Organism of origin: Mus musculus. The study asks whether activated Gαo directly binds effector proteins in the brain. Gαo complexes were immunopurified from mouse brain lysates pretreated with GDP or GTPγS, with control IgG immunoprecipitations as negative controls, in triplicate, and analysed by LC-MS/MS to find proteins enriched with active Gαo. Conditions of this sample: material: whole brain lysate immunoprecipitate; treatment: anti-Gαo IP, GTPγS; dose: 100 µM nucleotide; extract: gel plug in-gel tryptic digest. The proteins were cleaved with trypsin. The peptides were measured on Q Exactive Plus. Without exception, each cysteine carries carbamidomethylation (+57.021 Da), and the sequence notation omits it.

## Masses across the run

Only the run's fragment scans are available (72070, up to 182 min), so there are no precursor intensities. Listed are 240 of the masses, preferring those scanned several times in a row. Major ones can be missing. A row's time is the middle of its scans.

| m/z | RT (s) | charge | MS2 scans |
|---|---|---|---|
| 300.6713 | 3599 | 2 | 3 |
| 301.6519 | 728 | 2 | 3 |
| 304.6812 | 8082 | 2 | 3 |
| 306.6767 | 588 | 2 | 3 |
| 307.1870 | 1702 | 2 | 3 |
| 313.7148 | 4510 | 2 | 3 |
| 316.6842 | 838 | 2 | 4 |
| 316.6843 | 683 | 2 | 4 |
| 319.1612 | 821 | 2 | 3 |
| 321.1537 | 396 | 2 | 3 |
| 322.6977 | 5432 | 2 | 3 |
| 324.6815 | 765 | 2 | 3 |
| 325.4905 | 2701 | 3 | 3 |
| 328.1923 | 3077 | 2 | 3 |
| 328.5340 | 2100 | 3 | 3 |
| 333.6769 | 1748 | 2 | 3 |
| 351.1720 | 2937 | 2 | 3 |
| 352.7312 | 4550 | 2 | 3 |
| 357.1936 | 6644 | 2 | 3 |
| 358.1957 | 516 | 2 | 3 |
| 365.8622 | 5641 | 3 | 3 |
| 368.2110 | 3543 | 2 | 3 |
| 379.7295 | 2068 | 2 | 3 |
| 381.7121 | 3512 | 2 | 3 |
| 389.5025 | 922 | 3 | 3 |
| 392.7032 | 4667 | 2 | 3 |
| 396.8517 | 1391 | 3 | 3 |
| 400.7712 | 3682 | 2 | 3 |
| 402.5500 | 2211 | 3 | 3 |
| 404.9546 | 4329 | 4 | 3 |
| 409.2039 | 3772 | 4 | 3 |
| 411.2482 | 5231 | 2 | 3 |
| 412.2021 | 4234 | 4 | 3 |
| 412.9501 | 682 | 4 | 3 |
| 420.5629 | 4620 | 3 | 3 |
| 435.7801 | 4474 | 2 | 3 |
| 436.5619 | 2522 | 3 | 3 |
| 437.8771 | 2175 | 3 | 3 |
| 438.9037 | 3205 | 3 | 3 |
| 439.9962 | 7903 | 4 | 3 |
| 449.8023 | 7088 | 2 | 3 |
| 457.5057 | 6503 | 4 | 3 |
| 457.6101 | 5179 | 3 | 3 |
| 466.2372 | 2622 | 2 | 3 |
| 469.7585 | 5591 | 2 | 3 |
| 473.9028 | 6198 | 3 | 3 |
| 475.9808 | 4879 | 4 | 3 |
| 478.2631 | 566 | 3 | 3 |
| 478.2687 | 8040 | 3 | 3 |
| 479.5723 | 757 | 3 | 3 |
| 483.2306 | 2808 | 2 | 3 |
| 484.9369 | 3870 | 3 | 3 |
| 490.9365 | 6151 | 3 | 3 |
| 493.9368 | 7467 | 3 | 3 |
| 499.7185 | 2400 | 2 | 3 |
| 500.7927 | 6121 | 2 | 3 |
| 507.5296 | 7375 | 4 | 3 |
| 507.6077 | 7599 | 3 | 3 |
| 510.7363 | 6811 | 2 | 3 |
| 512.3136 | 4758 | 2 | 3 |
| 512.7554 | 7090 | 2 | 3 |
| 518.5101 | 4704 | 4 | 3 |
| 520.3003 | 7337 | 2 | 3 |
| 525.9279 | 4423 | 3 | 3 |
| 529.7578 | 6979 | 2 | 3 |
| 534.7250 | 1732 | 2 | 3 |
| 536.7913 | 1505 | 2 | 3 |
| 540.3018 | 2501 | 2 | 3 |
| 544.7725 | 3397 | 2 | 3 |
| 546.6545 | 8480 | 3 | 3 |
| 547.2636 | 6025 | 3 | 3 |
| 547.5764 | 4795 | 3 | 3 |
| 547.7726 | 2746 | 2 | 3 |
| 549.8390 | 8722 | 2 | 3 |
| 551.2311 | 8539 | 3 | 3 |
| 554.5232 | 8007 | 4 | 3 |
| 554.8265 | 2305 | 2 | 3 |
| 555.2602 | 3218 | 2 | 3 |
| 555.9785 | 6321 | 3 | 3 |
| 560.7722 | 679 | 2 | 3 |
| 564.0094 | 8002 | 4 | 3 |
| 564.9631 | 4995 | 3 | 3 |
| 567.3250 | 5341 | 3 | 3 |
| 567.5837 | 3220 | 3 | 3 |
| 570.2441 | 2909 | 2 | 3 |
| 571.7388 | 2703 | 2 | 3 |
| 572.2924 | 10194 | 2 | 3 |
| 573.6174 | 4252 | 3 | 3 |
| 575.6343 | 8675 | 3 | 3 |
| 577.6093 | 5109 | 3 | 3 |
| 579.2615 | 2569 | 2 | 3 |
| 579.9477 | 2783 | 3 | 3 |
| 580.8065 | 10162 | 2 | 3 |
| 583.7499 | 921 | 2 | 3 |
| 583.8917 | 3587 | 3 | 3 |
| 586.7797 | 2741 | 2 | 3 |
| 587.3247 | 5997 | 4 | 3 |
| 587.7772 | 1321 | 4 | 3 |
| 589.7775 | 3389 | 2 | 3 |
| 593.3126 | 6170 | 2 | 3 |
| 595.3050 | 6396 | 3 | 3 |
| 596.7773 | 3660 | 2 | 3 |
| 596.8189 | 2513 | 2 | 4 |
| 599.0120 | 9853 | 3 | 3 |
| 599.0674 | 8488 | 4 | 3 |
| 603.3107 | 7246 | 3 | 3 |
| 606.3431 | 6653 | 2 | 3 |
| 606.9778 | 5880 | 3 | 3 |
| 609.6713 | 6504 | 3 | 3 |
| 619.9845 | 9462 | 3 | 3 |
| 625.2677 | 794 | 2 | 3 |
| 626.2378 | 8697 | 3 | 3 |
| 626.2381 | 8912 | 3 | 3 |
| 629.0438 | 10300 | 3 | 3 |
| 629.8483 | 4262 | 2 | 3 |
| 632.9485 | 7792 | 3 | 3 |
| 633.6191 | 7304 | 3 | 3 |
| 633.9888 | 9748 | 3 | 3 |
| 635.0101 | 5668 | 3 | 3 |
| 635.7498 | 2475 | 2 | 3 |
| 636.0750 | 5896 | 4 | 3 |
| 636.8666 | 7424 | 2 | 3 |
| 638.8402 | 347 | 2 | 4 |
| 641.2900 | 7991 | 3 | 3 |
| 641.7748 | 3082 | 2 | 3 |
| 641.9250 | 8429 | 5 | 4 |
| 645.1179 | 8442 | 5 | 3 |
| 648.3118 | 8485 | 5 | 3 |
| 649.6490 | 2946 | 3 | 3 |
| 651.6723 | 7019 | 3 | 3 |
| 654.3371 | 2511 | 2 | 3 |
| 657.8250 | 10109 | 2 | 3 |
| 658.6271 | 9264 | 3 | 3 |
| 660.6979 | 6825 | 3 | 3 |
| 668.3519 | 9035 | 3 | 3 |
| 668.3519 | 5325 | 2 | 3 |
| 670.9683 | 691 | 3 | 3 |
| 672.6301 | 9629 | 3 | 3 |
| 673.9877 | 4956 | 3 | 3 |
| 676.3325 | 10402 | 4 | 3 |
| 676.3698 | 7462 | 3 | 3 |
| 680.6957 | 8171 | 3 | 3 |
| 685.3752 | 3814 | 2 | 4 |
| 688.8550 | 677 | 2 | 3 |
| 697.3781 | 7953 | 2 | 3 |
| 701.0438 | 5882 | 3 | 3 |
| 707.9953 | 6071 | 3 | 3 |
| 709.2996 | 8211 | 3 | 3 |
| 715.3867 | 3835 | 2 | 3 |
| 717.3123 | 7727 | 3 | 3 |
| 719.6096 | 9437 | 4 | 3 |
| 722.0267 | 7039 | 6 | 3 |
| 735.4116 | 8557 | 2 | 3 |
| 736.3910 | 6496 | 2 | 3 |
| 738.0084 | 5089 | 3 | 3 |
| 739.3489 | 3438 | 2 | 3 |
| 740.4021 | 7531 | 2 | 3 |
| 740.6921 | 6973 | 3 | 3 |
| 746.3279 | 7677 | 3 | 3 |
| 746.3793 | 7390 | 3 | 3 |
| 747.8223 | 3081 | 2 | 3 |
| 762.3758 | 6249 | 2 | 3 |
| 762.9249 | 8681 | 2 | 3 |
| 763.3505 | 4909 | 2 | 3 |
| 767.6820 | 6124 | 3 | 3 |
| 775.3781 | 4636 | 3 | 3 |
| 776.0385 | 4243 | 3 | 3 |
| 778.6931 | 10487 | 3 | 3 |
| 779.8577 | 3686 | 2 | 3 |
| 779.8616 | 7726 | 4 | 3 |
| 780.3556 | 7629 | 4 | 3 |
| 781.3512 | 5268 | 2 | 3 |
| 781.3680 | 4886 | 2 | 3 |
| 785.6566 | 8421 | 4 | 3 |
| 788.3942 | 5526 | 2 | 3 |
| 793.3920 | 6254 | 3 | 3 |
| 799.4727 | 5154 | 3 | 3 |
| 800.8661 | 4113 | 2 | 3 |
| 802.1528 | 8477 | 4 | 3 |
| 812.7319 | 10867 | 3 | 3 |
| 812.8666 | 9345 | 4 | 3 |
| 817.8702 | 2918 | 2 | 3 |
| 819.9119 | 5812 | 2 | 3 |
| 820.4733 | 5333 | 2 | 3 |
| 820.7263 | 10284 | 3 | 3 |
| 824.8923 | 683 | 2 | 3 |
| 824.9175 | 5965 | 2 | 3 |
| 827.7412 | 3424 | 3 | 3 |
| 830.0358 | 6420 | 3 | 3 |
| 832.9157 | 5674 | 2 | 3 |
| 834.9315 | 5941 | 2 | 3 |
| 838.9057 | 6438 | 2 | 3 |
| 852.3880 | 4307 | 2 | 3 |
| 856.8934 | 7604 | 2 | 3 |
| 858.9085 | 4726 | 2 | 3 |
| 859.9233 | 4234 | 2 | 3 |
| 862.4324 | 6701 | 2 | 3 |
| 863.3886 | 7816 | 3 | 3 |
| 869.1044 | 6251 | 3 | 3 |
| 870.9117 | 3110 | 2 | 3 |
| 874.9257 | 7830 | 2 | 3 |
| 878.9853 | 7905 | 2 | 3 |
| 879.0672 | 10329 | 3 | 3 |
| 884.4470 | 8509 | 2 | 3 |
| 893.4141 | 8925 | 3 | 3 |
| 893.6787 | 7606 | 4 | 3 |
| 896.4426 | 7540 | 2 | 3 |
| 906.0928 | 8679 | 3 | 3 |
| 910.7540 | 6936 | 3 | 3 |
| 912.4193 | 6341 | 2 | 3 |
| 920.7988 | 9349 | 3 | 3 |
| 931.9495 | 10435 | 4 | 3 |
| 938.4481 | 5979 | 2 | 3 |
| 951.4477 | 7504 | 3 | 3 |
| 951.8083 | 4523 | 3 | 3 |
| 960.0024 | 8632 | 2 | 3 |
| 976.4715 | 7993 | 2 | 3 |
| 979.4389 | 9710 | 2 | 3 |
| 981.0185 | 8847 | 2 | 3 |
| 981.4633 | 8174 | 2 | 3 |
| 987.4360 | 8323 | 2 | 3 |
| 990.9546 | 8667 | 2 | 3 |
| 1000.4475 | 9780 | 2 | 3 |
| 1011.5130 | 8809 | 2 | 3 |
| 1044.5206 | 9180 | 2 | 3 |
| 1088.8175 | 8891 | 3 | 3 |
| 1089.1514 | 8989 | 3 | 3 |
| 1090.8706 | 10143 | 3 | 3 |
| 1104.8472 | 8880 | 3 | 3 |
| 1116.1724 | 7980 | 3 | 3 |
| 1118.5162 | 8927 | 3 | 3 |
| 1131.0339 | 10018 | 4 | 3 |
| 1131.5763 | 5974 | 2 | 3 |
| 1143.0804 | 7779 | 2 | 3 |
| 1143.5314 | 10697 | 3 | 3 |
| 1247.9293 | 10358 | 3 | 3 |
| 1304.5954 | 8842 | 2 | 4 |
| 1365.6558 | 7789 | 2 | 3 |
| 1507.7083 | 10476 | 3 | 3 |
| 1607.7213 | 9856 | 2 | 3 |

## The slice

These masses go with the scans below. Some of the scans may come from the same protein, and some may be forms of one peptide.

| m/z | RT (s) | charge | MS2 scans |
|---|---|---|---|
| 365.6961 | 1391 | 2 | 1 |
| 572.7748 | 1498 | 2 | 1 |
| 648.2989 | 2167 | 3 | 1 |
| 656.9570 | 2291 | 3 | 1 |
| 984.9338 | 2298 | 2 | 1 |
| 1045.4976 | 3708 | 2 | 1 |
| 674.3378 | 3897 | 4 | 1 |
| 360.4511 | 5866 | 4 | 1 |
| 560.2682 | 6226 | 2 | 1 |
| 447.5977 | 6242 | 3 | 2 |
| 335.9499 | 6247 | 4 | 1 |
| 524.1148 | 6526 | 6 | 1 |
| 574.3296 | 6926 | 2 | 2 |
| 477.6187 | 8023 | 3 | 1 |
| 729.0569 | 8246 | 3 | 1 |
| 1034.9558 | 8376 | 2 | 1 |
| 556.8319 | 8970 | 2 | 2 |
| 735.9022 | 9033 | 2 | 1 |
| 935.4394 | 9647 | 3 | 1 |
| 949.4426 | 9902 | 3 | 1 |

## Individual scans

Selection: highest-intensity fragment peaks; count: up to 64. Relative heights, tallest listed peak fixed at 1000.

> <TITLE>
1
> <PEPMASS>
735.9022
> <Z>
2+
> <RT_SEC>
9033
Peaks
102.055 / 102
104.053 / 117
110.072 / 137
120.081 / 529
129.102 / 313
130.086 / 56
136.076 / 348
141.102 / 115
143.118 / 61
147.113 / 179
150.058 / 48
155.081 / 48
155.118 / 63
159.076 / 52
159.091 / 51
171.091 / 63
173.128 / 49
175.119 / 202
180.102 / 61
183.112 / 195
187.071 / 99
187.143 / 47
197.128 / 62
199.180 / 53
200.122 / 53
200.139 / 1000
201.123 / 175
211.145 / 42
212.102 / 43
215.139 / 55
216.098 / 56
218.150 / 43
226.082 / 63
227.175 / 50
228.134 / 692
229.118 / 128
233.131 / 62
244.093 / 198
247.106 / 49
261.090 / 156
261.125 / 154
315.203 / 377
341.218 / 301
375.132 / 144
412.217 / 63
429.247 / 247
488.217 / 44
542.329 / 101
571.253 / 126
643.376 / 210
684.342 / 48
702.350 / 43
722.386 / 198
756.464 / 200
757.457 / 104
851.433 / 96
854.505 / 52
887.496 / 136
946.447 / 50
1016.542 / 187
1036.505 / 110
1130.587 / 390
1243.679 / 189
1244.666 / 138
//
Likeliest peptide: NLINQ[+0.9840]MLTINPAK
How sure: strong
Protein: Calcium/calmodulin-dependent protein kinase type II subunit beta (Camk2b, P28652) (or a close relative)
Fragment ions: 104.05 [immonium M], 129.10 [y1-H2O], 130.09 [y1-NH3], 147.11 [y1], 187.14 [int LT-CO], 197.13 [int LT-H2O], 199.18 [int LI-CO], 200.14 [a2], 201.12 [y2-NH3], 212.10 [int NP], 215.14 [int LT], 216.10 [int NQ[+0.9840]-CO], 218.15 [y2], 227.18 [int LI], 228.13 [b2], 244.09 [int NQ[+0.9840]], 261.09 [int Q[+0.9840]M], 315.20 [y3], 341.22 [b3], 375.13 [int NQ[+0.9840]M], 412.22 [y4-NH3], 429.25 [y4], 488.22 [int INQ[+0.9840]M], 542.33 [y5], 643.38 [y6], 756.46 [y7], 887.50 [y8], 1016.54 [y9], 1130.59 [y10], 1243.68 [y11]

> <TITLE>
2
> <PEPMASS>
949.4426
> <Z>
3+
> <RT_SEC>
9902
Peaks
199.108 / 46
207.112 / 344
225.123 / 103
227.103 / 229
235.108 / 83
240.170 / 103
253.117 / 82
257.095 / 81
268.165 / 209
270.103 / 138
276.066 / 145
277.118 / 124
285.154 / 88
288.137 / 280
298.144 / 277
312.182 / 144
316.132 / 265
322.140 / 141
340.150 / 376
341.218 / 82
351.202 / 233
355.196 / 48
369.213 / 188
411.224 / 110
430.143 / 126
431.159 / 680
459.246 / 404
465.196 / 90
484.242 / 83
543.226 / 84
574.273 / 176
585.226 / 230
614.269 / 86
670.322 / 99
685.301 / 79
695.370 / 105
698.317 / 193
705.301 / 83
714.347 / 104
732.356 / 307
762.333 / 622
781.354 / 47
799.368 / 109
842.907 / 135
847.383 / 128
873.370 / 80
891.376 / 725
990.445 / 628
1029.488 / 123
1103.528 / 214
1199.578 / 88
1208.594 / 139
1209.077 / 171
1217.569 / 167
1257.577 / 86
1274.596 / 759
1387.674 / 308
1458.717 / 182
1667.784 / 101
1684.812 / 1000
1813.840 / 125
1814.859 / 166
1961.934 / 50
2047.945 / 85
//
Likeliest peptide: [+42.0106]-ICDPGLTSFEPEALGNLVEGMDFHR
How sure: strong
Protein: Calcium/calmodulin-dependent protein kinase type II subunit beta (Camk2b, P28652)
Fragment ions: 199.11 [int EP-CO], 207.11 [int SF-CO], 227.10 [int EP], 235.11 [int SF], 268.17 [int PGL], 276.07 [int CD], 277.12 [int FE], 285.15 [int LGN], 288.14 [a2], 316.13 [b2], 369.21 [int PGLT], 411.22 [int PEAL], 431.16 [b3], 459.25 [y3], 465.20 [int TSFE], 574.27 [y4], 670.32 [a6], 698.32 [b6], 762.33 [y6], 781.35 [b7-H2O], 799.37 [b7], 842.91 [y15++], 873.37 [y7-H2O], 891.38 [y7], 990.45 [y8], 1103.53 [y9], 1217.57 [y10], 1257.58 [y11-NH3], 1274.60 [y11], 1387.67 [y12], 1458.72 [y13], 1667.78 [y15-NH3], 1684.81 [y15], 1813.84 [y16], 1814.86 [y16 iso1], 2047.95 [y18]

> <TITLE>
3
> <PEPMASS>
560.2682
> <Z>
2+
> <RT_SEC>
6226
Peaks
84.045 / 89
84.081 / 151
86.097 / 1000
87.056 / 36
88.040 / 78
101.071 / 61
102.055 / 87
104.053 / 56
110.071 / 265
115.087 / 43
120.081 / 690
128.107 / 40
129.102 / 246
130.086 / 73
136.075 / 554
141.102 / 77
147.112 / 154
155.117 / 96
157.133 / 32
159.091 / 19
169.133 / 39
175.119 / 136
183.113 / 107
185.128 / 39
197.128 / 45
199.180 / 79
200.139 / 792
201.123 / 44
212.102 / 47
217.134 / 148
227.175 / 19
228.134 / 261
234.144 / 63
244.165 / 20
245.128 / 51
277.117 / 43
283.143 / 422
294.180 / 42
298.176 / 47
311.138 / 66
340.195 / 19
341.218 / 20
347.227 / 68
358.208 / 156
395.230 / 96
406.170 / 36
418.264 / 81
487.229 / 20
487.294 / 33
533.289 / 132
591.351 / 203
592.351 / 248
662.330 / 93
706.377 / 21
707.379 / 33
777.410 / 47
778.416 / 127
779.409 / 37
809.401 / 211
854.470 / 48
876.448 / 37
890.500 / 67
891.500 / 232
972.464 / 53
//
Likeliest peptide: FYFEN[+0.9840]ALSK
How sure: very strong
Protein: Calcium/calmodulin-dependent protein kinase type II subunit delta (Camk2d, Q6PHZ2)
Fragment ions: 84.05 [immonium E-H2O], 84.08 [immonium K-NH3], 86.10 [immonium L/I], 102.06 [immonium E], 120.08 [immonium F], 129.10 [y1-H2O], 130.09 [y1-NH3], 136.08 [immonium Y], 147.11 [y1], 157.13 [int AL-CO], 185.13 [int AL], 201.12 [y4-NH3++], 234.14 [y2], 277.12 [int FE], 283.14 [a2], 311.14 [b2], 347.23 [y3], 418.26 [y4], 533.29 [y5], 662.33 [y6], 809.40 [y7], 972.46 [y8]

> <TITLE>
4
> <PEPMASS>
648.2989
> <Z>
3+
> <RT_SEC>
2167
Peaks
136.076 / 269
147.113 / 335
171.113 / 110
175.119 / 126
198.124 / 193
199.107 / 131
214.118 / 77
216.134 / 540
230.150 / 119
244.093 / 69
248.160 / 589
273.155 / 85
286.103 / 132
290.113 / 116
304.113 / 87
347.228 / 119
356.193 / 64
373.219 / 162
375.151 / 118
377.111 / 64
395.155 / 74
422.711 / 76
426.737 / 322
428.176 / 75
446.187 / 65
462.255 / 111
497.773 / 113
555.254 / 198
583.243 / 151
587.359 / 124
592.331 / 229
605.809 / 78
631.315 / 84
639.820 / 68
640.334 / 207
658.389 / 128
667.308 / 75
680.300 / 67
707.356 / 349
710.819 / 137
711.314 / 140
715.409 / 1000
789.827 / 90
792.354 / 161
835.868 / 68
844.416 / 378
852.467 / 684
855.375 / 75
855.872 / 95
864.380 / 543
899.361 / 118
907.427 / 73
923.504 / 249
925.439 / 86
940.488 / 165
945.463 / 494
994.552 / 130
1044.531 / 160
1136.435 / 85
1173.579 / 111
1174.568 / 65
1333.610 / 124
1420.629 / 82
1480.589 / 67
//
Likeliest peptide: unassigned

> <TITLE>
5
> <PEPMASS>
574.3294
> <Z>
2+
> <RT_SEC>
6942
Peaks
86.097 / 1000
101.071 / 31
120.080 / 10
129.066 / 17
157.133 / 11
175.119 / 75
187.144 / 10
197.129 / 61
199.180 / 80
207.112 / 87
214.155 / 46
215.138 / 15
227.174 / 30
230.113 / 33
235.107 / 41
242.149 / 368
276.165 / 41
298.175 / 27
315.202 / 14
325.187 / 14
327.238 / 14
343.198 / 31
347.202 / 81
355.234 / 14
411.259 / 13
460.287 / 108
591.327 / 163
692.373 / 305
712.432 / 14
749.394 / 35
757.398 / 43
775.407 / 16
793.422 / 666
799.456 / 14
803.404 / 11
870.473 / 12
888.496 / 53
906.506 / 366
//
Likeliest peptide: GAILTTMLATR
How sure: very strong
Protein: Calcium/calmodulin-dependent protein kinase type II subunit beta (Camk2b, P28652) (or a close relative)
Fragment ions: 86.10 [immonium L/I], 101.07 [a2], 129.07 [b2], 175.12 [y1], 187.14 [int LT-CO], 197.13 [int LT-H2O], 199.18 [int IL-CO], 214.16 [a3], 215.14 [int LT], 227.17 [int IL], 242.15 [b3], 276.17 [y2], 327.24 [a4], 347.20 [y3], 355.23 [b4], 460.29 [y4], 591.33 [y5], 692.37 [y6], 775.41 [y7-H2O], 793.42 [y7], 888.50 [y8-H2O], 906.51 [y8]

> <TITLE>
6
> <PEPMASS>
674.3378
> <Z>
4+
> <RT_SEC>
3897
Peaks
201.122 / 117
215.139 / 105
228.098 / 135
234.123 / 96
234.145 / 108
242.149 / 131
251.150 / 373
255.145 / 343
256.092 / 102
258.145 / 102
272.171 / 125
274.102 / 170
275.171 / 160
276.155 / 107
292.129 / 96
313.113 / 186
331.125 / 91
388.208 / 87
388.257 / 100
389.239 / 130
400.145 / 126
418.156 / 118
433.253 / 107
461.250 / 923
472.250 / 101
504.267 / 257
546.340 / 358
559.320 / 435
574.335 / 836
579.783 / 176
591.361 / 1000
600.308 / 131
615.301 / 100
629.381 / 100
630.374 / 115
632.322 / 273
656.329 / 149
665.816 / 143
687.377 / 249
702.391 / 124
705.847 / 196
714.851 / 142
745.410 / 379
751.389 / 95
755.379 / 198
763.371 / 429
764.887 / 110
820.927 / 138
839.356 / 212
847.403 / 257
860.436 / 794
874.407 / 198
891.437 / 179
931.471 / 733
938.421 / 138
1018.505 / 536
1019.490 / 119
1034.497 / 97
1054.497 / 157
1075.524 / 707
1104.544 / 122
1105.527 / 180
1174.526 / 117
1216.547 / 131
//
Likeliest peptide: LHHTQNLERDPSVLYQYQTHSK
How sure: strong
Protein: Rho GTPase-activating protein 32 (Arhgap32, Q811P8)
Fragment ions: 234.15 [y2], 251.15 [b2], 388.21 [b3], 472.25 [y4], 600.31 [y5], 705.85 [b12-H2O++], 714.85 [b12++], 755.38 [b13-H2O++], 763.37 [y6], 820.93 [b14++], 874.41 [y7-NH3], 891.44 [y7], 1054.50 [y8]

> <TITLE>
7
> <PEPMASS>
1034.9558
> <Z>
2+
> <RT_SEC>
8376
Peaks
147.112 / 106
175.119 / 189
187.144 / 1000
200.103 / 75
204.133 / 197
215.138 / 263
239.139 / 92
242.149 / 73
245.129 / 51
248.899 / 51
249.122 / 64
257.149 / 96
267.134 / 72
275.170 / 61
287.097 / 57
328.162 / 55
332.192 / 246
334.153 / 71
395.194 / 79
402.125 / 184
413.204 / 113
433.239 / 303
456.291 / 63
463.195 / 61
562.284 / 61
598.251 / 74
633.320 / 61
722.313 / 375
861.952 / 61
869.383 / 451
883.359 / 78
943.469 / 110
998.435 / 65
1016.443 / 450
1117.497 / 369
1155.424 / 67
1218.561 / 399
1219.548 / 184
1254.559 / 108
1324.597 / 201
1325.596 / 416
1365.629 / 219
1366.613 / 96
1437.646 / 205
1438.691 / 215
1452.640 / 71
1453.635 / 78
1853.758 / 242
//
Likeliest peptide: none found

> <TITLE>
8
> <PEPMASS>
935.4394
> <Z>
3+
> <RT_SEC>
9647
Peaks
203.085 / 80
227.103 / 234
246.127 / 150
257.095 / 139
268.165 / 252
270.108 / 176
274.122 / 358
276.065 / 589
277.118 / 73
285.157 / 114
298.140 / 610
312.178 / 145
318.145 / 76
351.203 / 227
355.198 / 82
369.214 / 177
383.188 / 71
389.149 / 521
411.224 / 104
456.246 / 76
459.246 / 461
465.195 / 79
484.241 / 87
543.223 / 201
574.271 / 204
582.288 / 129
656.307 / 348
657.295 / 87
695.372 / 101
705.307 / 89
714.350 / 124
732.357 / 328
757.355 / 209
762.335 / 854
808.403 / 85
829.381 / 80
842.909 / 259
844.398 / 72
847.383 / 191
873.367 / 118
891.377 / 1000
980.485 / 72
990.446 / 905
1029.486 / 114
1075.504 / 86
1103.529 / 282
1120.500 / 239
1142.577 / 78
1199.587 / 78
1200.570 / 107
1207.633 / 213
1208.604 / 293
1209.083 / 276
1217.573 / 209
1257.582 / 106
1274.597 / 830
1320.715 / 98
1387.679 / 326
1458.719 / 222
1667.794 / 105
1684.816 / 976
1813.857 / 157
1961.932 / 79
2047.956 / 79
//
Against scan 2, this peptide measures about 42.01 Da lighter. Recurring here: scan 2's y9, y11, y12, y13, y15, y15++, y16 and y18. Shifted by that mass: that scan's b2 to 274.12, b3 to 389.15, b6 to 656.31, b7 to 757.36.
Likeliest peptide: ICDPGLTSFEPEALGNLVEGMDFHR
How sure: very strong
Protein: Calcium/calmodulin-dependent protein kinase type II subunit beta (Camk2b, P28652)
Fragment ions: 227.10 [int EP], 246.13 [a2], 268.17 [int PGL], 270.11 [int DPG], 274.12 [b2], 276.07 [int CD], 277.12 [int FE], 285.16 [int LGN], 298.14 [int PEA], 312.18 [y2], 369.21 [int PGLT], 389.15 [b3], 411.22 [int PEAL], 456.25 [int NLVE], 459.25 [y3], 465.20 [int TSFE], 543.22 [b5], 574.27 [y4], 582.29 [int PEALGN], 656.31 [b6], 705.31 [y5], 757.36 [b7], 762.34 [y6], 842.91 [y15++], 844.40 [y23+++], 873.37 [y7-H2O], 891.38 [y7], 990.45 [y8], 1103.53 [y9], 1120.50 [b10], 1199.59 [y22-H2O++], 1274.60 [y11], 1387.68 [y12], 1458.72 [y13], 1667.79 [y15-NH3], 1684.82 [y15], 1813.86 [y16], 2047.96 [y18]

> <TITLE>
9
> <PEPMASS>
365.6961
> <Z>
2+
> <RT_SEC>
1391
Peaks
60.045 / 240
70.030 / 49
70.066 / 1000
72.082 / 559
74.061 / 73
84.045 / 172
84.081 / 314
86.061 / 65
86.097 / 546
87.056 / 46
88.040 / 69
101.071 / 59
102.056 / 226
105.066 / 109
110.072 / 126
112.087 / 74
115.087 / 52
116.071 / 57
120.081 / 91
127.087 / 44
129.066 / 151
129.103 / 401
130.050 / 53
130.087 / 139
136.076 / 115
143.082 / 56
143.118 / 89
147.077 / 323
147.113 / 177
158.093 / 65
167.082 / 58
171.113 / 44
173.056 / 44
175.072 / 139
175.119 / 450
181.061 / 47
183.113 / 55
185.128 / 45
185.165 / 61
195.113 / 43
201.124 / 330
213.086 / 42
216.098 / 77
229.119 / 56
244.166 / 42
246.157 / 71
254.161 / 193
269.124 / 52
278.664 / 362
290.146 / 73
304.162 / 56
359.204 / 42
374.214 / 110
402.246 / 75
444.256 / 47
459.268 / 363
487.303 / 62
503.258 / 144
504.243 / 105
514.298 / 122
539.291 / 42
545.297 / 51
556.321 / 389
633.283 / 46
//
Likeliest peptide: SSPGNLR
How sure: moderate
Alternatives: SSPGNIR (very weak)
Protein: Phostensin (Ppp1r18, Q8BQ30) (or a close relative)
Fragment ions for the first candidate: 60.05 [a1], 70.07 [immonium P], 86.10 [immonium L/I], 87.06 [immonium N], 112.09 [immonium R-NH3], 147.08 [a2], 158.09 [y1-NH3], 175.07 [b2], 175.12 [y1], 269.12 [int PGN], 278.66 [y5++], 402.25 [y3], 459.27 [y4], 539.29 [y5-NH3], 556.32 [y5]

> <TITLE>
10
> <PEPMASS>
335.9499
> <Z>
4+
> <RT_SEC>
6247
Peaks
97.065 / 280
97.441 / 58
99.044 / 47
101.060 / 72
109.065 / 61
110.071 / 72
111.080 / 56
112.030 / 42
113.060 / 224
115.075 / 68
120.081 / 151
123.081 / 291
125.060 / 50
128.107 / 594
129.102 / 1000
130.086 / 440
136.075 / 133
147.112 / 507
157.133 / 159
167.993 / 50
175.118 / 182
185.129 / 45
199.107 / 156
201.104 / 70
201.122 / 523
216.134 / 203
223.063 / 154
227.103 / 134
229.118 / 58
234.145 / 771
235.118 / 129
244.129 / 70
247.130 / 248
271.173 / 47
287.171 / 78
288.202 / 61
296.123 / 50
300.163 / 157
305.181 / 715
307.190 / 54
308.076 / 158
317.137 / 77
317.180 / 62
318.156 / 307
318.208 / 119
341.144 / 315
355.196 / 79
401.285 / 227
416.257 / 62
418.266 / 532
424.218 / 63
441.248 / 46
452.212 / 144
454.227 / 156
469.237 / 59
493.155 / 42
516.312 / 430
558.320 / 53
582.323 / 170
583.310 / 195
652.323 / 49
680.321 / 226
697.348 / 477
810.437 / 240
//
Likeliest peptide: DLKPENLLLASK
How sure: very strong
Protein: Calcium/calmodulin-dependent protein kinase type II subunit beta (Camk2b, P28652) (or a close relative)
Fragment ions: 129.10 [y1-H2O], 130.09 [y1-NH3], 147.11 [y1], 201.12 [a2], 216.13 [y2-H2O], 229.12 [b2], 234.15 [y2], 287.17 [y3-H2O], 305.18 [y3], 307.19 [y11++++], 341.14 [int PEN], 355.20 [int KPE], 418.27 [y4], 454.23 [int PENL], 469.24 [int KPEN], 583.31 [b5], 680.32 [b6-NH3], 697.35 [b6], 810.44 [b7]

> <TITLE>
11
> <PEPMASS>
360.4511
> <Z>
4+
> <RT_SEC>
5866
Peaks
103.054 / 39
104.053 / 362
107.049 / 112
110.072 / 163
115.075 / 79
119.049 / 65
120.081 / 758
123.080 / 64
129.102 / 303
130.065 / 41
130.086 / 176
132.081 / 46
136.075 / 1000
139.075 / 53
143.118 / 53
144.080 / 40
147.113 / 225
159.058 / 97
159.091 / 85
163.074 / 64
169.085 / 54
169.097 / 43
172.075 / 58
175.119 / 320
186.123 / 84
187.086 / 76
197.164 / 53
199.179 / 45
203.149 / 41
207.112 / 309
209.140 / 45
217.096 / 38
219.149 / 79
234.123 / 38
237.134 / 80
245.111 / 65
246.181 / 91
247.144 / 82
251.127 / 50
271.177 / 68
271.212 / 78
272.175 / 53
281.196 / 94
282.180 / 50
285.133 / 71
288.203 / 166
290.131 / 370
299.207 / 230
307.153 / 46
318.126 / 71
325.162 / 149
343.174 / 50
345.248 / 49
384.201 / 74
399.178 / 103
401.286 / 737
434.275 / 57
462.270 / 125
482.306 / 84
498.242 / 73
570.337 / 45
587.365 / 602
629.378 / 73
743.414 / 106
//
Likeliest peptide: KGIYSFNFHVVK
How sure: very strong
Protein: Cerebellin-1 (Cbln1, Q9R171)
Fragment ions: 110.07 [immonium H], 120.08 [immonium F], 129.10 [y1-H2O], 130.09 [y1-NH3], 136.08 [immonium Y], 147.11 [y1], 169.10 [b2-NH3], 186.12 [b2], 246.18 [y2], 271.21 [a3], 281.20 [b3-H2O], 282.18 [b3-NH3], 299.21 [b3], 345.25 [y3], 384.20 [int FHV], 399.18 [int NFH], 434.28 [a4], 462.27 [b4], 482.31 [y4], 498.24 [int NFHV], 629.38 [y5], 743.41 [y6]

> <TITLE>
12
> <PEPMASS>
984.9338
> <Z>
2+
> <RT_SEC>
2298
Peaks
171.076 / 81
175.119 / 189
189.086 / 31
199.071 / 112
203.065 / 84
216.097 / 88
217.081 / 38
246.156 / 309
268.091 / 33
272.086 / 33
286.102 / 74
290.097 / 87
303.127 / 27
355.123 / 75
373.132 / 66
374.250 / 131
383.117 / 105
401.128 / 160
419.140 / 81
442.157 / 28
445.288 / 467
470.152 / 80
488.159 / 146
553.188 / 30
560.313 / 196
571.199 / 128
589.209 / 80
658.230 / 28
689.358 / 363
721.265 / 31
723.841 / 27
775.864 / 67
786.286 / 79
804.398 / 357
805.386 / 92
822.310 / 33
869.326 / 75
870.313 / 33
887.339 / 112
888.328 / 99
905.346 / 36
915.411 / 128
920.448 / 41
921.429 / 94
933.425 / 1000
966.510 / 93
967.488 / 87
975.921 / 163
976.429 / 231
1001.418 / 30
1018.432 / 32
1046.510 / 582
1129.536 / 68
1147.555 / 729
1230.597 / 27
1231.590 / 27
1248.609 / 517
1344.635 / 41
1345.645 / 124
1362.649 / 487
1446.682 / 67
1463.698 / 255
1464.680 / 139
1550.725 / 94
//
Likeliest peptide: ESSDSTNTTIEDEDAKAR
How sure: very strong
Protein: Calcium/calmodulin-dependent protein kinase type II subunit beta (Camk2b, P28652)
Fragment ions: 175.12 [y1], 189.09 [a2], 199.07 [b2-H2O], 203.07 [int SD], 216.10 [int TN], 217.08 [b2], 246.16 [y2], 272.09 [int SSD-H2O], 286.10 [b3-H2O], 290.10 [int SSD], 303.13 [int STN], 374.25 [y3], 401.13 [b4-H2O], 419.14 [b4], 445.29 [y4], 488.16 [b5-H2O], 560.31 [y5], 589.21 [b6-H2O], 689.36 [y6], 721.27 [b7], 723.84 [y13-NH3++], 775.86 [y14++], 822.31 [b8], 905.35 [b9-H2O], 915.41 [y8-H2O], 933.43 [y8], 975.92 [parent-H2O++], 976.43 [parent-NH3++], 1018.43 [b10-H2O], 1046.51 [y9], 1147.56 [y10], 1230.60 [y11-H2O], 1231.59 [y11-H2O iso1], 1248.61 [y11], 1344.64 [y12-H2O], 1362.65 [y12], 1463.70 [y13], 1550.73 [y14]

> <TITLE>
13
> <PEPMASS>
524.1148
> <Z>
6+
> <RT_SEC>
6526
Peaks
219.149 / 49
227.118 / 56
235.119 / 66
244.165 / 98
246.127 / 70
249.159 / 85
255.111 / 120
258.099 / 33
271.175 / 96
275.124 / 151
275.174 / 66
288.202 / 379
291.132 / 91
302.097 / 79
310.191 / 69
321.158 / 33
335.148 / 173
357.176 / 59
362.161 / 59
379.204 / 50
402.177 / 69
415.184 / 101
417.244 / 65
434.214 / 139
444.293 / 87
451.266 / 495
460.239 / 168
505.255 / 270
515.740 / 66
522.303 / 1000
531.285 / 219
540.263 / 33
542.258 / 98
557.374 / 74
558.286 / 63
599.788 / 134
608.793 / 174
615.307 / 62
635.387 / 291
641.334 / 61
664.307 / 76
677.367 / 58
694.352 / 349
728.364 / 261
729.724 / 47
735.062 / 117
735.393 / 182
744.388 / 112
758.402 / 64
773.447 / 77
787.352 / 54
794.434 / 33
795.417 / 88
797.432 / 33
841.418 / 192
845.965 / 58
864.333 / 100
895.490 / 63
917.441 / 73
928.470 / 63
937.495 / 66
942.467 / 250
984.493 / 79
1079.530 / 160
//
Likeliest peptide: NSKPIHTTILNPHVHVIGEDAACIAYIR
How sure: strong
Protein: Calcium/calmodulin-dependent protein kinase type II subunit beta (Camk2b, P28652) (or a close relative)
Fragment ions: 271.18 [y2-NH3], 288.20 [y2], 302.10 [int GED], 415.18 [int IGED], 451.27 [y3], 522.30 [y4], 635.39 [y5], 677.37 [b6], 735.06 [b20+++], 735.39 [b20+++ iso1], 795.42 [y6], 937.50 [y8]

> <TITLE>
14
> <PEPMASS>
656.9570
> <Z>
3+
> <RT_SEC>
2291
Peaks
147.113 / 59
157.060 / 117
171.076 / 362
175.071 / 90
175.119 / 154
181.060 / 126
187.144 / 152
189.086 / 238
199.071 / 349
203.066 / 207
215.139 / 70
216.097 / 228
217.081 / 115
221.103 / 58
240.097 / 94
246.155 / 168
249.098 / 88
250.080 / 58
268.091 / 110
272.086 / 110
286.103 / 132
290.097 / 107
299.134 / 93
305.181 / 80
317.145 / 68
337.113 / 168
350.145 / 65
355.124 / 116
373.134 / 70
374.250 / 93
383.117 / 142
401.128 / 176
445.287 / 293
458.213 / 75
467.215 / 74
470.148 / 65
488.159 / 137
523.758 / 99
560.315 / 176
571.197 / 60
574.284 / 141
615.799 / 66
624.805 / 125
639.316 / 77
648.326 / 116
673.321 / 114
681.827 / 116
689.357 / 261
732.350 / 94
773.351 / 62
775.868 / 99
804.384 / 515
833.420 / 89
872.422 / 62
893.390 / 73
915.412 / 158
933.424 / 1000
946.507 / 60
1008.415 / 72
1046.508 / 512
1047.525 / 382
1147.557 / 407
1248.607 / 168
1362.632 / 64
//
The same neutral mass as scan 12, at another charge and at about the same time. Recurring here: scan 12's y4, y5, y6, y8, y9, y10, y11 and y14++.
Likeliest peptide: ESSDSTNTTIEDEDAKAR
How sure: very strong
Protein: Calcium/calmodulin-dependent protein kinase type II subunit beta (Camk2b, P28652)
Fragment ions: 157.06 [int SS-H2O], 175.07 [int SS], 175.12 [y1], 187.14 [int TI-CO], 189.09 [a2], 199.07 [b2-H2O], 203.07 [int SD], 215.14 [int TI], 216.10 [int TN], 217.08 [b2], 246.16 [y2], 272.09 [int SSD-H2O], 286.10 [b3-H2O], 290.10 [int SSD], 299.13 [int TNT-H2O], 317.15 [int TNT], 374.25 [y3], 401.13 [b4-H2O], 445.29 [y4], 458.21 [y8-H2O++], 467.22 [y8++], 488.16 [b5-H2O], 523.76 [y9++], 560.32 [y5], 574.28 [y10++], 615.80 [y11-H2O++], 624.81 [y11++], 681.83 [y12++], 689.36 [y6], 732.35 [y13++], 775.87 [y14++], 804.38 [y7], 915.41 [y8-H2O], 933.42 [y8], 1046.51 [y9], 1147.56 [y10], 1248.61 [y11]

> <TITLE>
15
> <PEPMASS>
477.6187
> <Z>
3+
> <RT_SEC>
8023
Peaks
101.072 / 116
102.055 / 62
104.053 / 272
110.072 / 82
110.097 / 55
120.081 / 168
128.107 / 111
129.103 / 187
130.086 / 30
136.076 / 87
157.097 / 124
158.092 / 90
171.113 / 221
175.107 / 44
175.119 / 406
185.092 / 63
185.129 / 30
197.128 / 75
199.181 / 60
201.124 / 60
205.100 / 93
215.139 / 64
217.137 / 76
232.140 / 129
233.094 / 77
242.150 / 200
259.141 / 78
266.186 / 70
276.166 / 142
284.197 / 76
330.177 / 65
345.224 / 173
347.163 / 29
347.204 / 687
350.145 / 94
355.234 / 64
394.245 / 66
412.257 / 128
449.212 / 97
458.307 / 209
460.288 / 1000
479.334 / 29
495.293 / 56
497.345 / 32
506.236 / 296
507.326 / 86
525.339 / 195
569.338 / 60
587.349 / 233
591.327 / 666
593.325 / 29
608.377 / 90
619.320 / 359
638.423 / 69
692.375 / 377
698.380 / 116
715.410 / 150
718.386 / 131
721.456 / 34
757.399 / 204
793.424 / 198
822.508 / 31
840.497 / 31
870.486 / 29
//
Relative to scan 5, this peptide measures about 283.19 Da heavier. Recurring here: that scan's y1, y2, y3, y4, y5, y6 and y7. Moved by the same mass: that scan's b2 to 412.26 (b4 here), b3 to 525.34 (b5 here), b4 to 638.42 (b6 here).
Likeliest peptide: [+42.0106]-LKGAILTTMLATR
How sure: strong
Alternatives: LK[+42.0106]GAILTTMLATR (very weak)
Protein: Calcium/calmodulin-dependent protein kinase type II subunit beta (Camk2b, P28652) (or a close relative)
Fragment ions for the first candidate: 104.05 [immonium M], 128.11 [a1], 158.09 [y1-NH3], 171.11 [b3++], 175.12 [y1], 185.13 [int AI], 197.13 [int LT-H2O], 205.10 [int TM-CO], 215.14 [int LT], 233.09 [int TM], 242.15 [int GAI], 259.14 [y2-NH3], 266.19 [b2-H2O], 276.17 [y2], 284.20 [b2], 330.18 [y3-NH3], 347.20 [y3], 355.23 [int GAIL], 394.25 [b4-H2O], 412.26 [b4], 460.29 [y4], 497.35 [a5], 507.33 [b5-H2O], 525.34 [b5], 569.34 [b11-H2O++], 591.33 [y5], 638.42 [b6], 692.38 [y6], 721.46 [b7-H2O], 793.42 [y7], 822.51 [b8-H2O]

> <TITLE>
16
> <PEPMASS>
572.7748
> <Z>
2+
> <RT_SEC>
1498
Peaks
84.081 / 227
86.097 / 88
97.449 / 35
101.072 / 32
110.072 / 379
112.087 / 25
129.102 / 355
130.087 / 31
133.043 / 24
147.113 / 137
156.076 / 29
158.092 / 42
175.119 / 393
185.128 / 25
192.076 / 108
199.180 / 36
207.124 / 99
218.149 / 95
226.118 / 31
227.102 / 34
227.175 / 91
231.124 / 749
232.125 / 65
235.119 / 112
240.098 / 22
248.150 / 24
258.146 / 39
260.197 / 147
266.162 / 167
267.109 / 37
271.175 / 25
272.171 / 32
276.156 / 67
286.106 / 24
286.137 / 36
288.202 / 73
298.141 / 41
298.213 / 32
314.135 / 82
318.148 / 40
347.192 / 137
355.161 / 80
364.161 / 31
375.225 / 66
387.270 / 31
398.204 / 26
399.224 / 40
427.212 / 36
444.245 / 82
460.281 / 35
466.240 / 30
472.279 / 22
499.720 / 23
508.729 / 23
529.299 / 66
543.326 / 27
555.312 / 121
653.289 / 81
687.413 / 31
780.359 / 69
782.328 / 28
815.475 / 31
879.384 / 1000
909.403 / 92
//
Likeliest peptide: KHPESEFDR
How sure: very strong
Protein: Rho GTPase-activating protein 32 (Arhgap32, Q811P8)
Fragment ions: 84.08 [immonium K-NH3], 110.07 [immonium H], 112.09 [immonium R-NH3], 158.09 [y1-NH3], 175.12 [y1], 248.15 [b2-H2O], 266.16 [b2], 314.14 [int PES], 364.16 [int HPE], 499.72 [y8-H2O++], 508.73 [y8++], 653.29 [y5], 782.33 [y6], 879.38 [y7]

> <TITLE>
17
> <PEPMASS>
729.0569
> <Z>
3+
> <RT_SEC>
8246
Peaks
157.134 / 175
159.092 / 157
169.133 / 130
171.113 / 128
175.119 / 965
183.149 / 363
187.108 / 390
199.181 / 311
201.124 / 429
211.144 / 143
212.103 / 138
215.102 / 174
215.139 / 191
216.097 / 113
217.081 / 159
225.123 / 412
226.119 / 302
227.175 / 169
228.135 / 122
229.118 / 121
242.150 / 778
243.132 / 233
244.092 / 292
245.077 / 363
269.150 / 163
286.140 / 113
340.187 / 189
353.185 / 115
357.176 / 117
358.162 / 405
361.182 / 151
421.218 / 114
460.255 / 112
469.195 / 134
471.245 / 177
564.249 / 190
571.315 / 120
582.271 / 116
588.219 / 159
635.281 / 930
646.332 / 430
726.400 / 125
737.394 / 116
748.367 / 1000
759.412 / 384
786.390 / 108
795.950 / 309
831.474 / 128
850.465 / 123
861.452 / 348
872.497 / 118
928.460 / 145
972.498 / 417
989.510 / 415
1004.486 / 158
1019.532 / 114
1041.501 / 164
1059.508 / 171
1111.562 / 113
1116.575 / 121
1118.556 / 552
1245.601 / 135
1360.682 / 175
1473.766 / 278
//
Likeliest peptide: LQDELLLNKEQLLAEMER
How sure: very strong
Protein: Liprin-alpha-3 (Ppfia3, P60469)
Fragment ions: 175.12 [y1], 199.18 [int LL-CO], 215.14 [int EL-CO], 216.10 [int QD-CO], 217.08 [int DE-CO], 225.12 [b2-NH3], 227.18 [int LL], 228.14 [int LN], 242.15 [b2], 243.13 [int EL], 244.09 [int QD], 245.08 [int DE], 357.18 [b3], 358.16 [int DEL], 469.20 [b4-NH3], 471.25 [int DELL], 564.25 [y4], 582.27 [b5-NH3], 635.28 [y5], 737.39 [y12++], 748.37 [y6], 850.47 [y14++], 861.45 [y7], 972.50 [y16++], 989.51 [y8], 1118.56 [y9], 1360.68 [y11], 1473.77 [y12]

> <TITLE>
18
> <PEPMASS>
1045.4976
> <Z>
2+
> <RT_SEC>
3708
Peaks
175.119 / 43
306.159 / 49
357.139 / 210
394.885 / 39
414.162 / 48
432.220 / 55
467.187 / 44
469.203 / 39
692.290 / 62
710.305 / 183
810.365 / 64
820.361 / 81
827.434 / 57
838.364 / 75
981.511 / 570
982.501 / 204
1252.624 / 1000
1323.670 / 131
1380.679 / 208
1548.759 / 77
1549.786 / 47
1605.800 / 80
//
Likeliest peptide: GSPGADGPAGSPGTPGPQGIAGQ[+0.9840]R
How sure: moderate
Protein: Collagen alpha-1(I) chain (Col1a1, P11087), if the peptide is right
Fragment ions: 175.12 [y1], 432.22 [y4], 467.19 [b6-H2O], 692.29 [b9-H2O], 710.31 [b9], 827.43 [y8], 981.51 [y10], 1323.67 [y14], 1380.68 [y15], 1548.76 [y17], 1605.80 [y18]

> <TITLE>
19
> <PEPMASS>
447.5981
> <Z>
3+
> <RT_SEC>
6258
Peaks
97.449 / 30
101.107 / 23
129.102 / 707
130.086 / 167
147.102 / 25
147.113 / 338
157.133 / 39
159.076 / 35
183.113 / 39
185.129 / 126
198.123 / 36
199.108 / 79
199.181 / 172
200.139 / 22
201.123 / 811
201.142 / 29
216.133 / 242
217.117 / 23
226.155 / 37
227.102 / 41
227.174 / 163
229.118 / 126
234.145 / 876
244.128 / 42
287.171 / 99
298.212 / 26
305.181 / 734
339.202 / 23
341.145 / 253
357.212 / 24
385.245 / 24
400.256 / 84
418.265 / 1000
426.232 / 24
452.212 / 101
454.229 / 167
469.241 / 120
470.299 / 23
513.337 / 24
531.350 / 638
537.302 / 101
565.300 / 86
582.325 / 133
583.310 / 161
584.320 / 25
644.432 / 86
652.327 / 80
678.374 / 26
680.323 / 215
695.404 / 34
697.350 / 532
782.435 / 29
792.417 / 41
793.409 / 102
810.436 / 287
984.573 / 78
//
The same neutral mass as scan 10, in a different charge state and at about the same time. The peaks in common include scan 10's b2, b5, b6, b7, y1, y2, y3 and y4.
Likeliest peptide: DLKPENLLLASK
How sure: very strong
Protein: Calcium/calmodulin-dependent protein kinase type II subunit beta (Camk2b, P28652) (or a close relative)
Fragment ions: 101.11 [immonium K], 129.10 [y1-H2O], 130.09 [y1-NH3], 147.11 [y1], 157.13 [int LA-CO], 159.08 [int AS], 185.13 [int LA], 199.11 [int PE-CO], 199.18 [int LL-CO], 201.12 [a2], 216.13 [y2-H2O], 217.12 [y2-NH3], 226.16 [int KP], 227.10 [int PE], 227.17 [int LL], 229.12 [b2], 234.15 [y2], 287.17 [y3-H2O], 298.21 [int LLA], 305.18 [y3], 339.20 [b3-H2O], 341.15 [int PEN], 357.21 [b3], 385.25 [int LLAS], 400.26 [y4-H2O], 418.27 [y4], 454.23 [int PENL], 469.24 [int KPEN], 513.34 [y5-H2O], 531.35 [y5], 565.30 [b5-H2O], 583.31 [b5], 644.43 [y6], 680.32 [b6-NH3], 697.35 [b6], 782.44 [a7], 792.42 [b7-H2O], 793.41 [b7-NH3], 810.44 [b7], 984.57 [y9]

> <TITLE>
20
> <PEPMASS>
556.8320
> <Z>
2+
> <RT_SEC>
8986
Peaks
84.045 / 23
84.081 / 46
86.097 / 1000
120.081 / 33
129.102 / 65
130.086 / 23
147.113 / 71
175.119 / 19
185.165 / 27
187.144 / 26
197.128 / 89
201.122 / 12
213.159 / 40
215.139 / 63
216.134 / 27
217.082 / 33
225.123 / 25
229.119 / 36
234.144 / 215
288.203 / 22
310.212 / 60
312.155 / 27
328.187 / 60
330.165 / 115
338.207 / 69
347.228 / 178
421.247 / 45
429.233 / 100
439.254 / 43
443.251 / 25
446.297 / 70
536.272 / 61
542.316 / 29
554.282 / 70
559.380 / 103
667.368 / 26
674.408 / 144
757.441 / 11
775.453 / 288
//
Likeliest peptide: [-17.0265]-QLITDLVISK
How sure: very strong
Protein: Synapsin-2 (Syn2, Q64332)
Fragment ions: 84.05 [a1], 84.08 [immonium K-NH3], 86.10 [immonium L/I], 129.10 [y1-H2O], 130.09 [y1-NH3], 147.11 [y1], 185.17 [int LV-CO], 187.14 [int IT-CO], 197.13 [a2], 201.12 [int IS], 213.16 [int LV], 215.14 [int IT], 216.13 [y2-H2O], 217.08 [int TD], 225.12 [b2], 229.12 [int DL], 234.14 [y2], 310.21 [a3], 312.16 [int ITD-H2O], 328.19 [int DLV], 330.17 [int ITD], 338.21 [b3], 347.23 [y3], 421.25 [b4-H2O], 429.23 [int TDLV], 439.25 [b4], 443.25 [int LITD], 446.30 [y4], 536.27 [b5-H2O], 554.28 [b5], 559.38 [y5], 667.37 [b6], 674.41 [y6], 757.44 [y7-H2O], 775.45 [y7]

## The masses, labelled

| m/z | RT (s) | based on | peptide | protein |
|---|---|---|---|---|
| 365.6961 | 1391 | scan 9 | SSPGNLR (I or L uncertain) | Ppp1r18 (or a close relative) |
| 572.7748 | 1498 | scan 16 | KHPESEFDR | Arhgap32 |
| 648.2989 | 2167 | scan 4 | unknown | - |
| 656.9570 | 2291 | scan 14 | ESSDSTNTTIEDEDAKAR | Camk2b |
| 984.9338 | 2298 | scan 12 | ESSDSTNTTIEDEDAKAR | Camk2b |
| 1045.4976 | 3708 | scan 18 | GSPGADGPAGSPGTPGPQGIAGQ[+0.9840]R (uncertain) | Col1a1, if the peptide is right |
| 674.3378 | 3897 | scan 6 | LHHTQNLERDPSVLYQYQTHSK | Arhgap32 |
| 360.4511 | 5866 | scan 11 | KGIYSFNFHVVK | Cbln1 |
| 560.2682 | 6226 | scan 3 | FYFEN[+0.9840]ALSK | Camk2d |
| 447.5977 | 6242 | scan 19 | DLKPENLLLASK | Camk2b (or a close relative) |
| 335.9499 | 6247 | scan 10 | DLKPENLLLASK | Camk2b (or a close relative) |
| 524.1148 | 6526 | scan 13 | NSKPIHTTILNPHVHVIGEDAACIAYIR | Camk2b (or a close relative) |
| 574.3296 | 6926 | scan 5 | GAILTTMLATR | Camk2b (or a close relative) |
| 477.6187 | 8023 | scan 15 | [+42.0106]-LKGAILTTMLATR (site uncertain) | Camk2b (or a close relative) |
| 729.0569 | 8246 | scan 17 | LQDELLLNKEQLLAEMER | Ppfia3 |
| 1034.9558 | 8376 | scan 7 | unknown | - |
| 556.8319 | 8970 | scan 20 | [-17.0265]-QLITDLVISK | Syn2 |
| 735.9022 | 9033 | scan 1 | NLINQ[+0.9840]MLTINPAK | Camk2b (or a close relative) |
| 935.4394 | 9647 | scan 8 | ICDPGLTSFEPEALGNLVEGMDFHR | Camk2b |
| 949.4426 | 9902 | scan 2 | [+42.0106]-ICDPGLTSFEPEALGNLVEGMDFHR | Camk2b |

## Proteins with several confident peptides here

- Scans 1, 2, 5, 8, 10, 12, 13, 14, 15 and 19: 7 peptides of Calcium/calmodulin-dependent protein kinase type II subunit beta (Camk2b, P28652). These scans cover residues 136-147, 247-259, 300-312, 393-410, 436-460 and 470-497 of its 542 residues. 5 of the peptides could also come from a close relative.
- Scans 6 and 16: 2 peptides of Rho GTPase-activating protein 32 (Arhgap32, Q811P8). These scans cover residues 1833-1841 and 1993-2014 of its 2089 residues.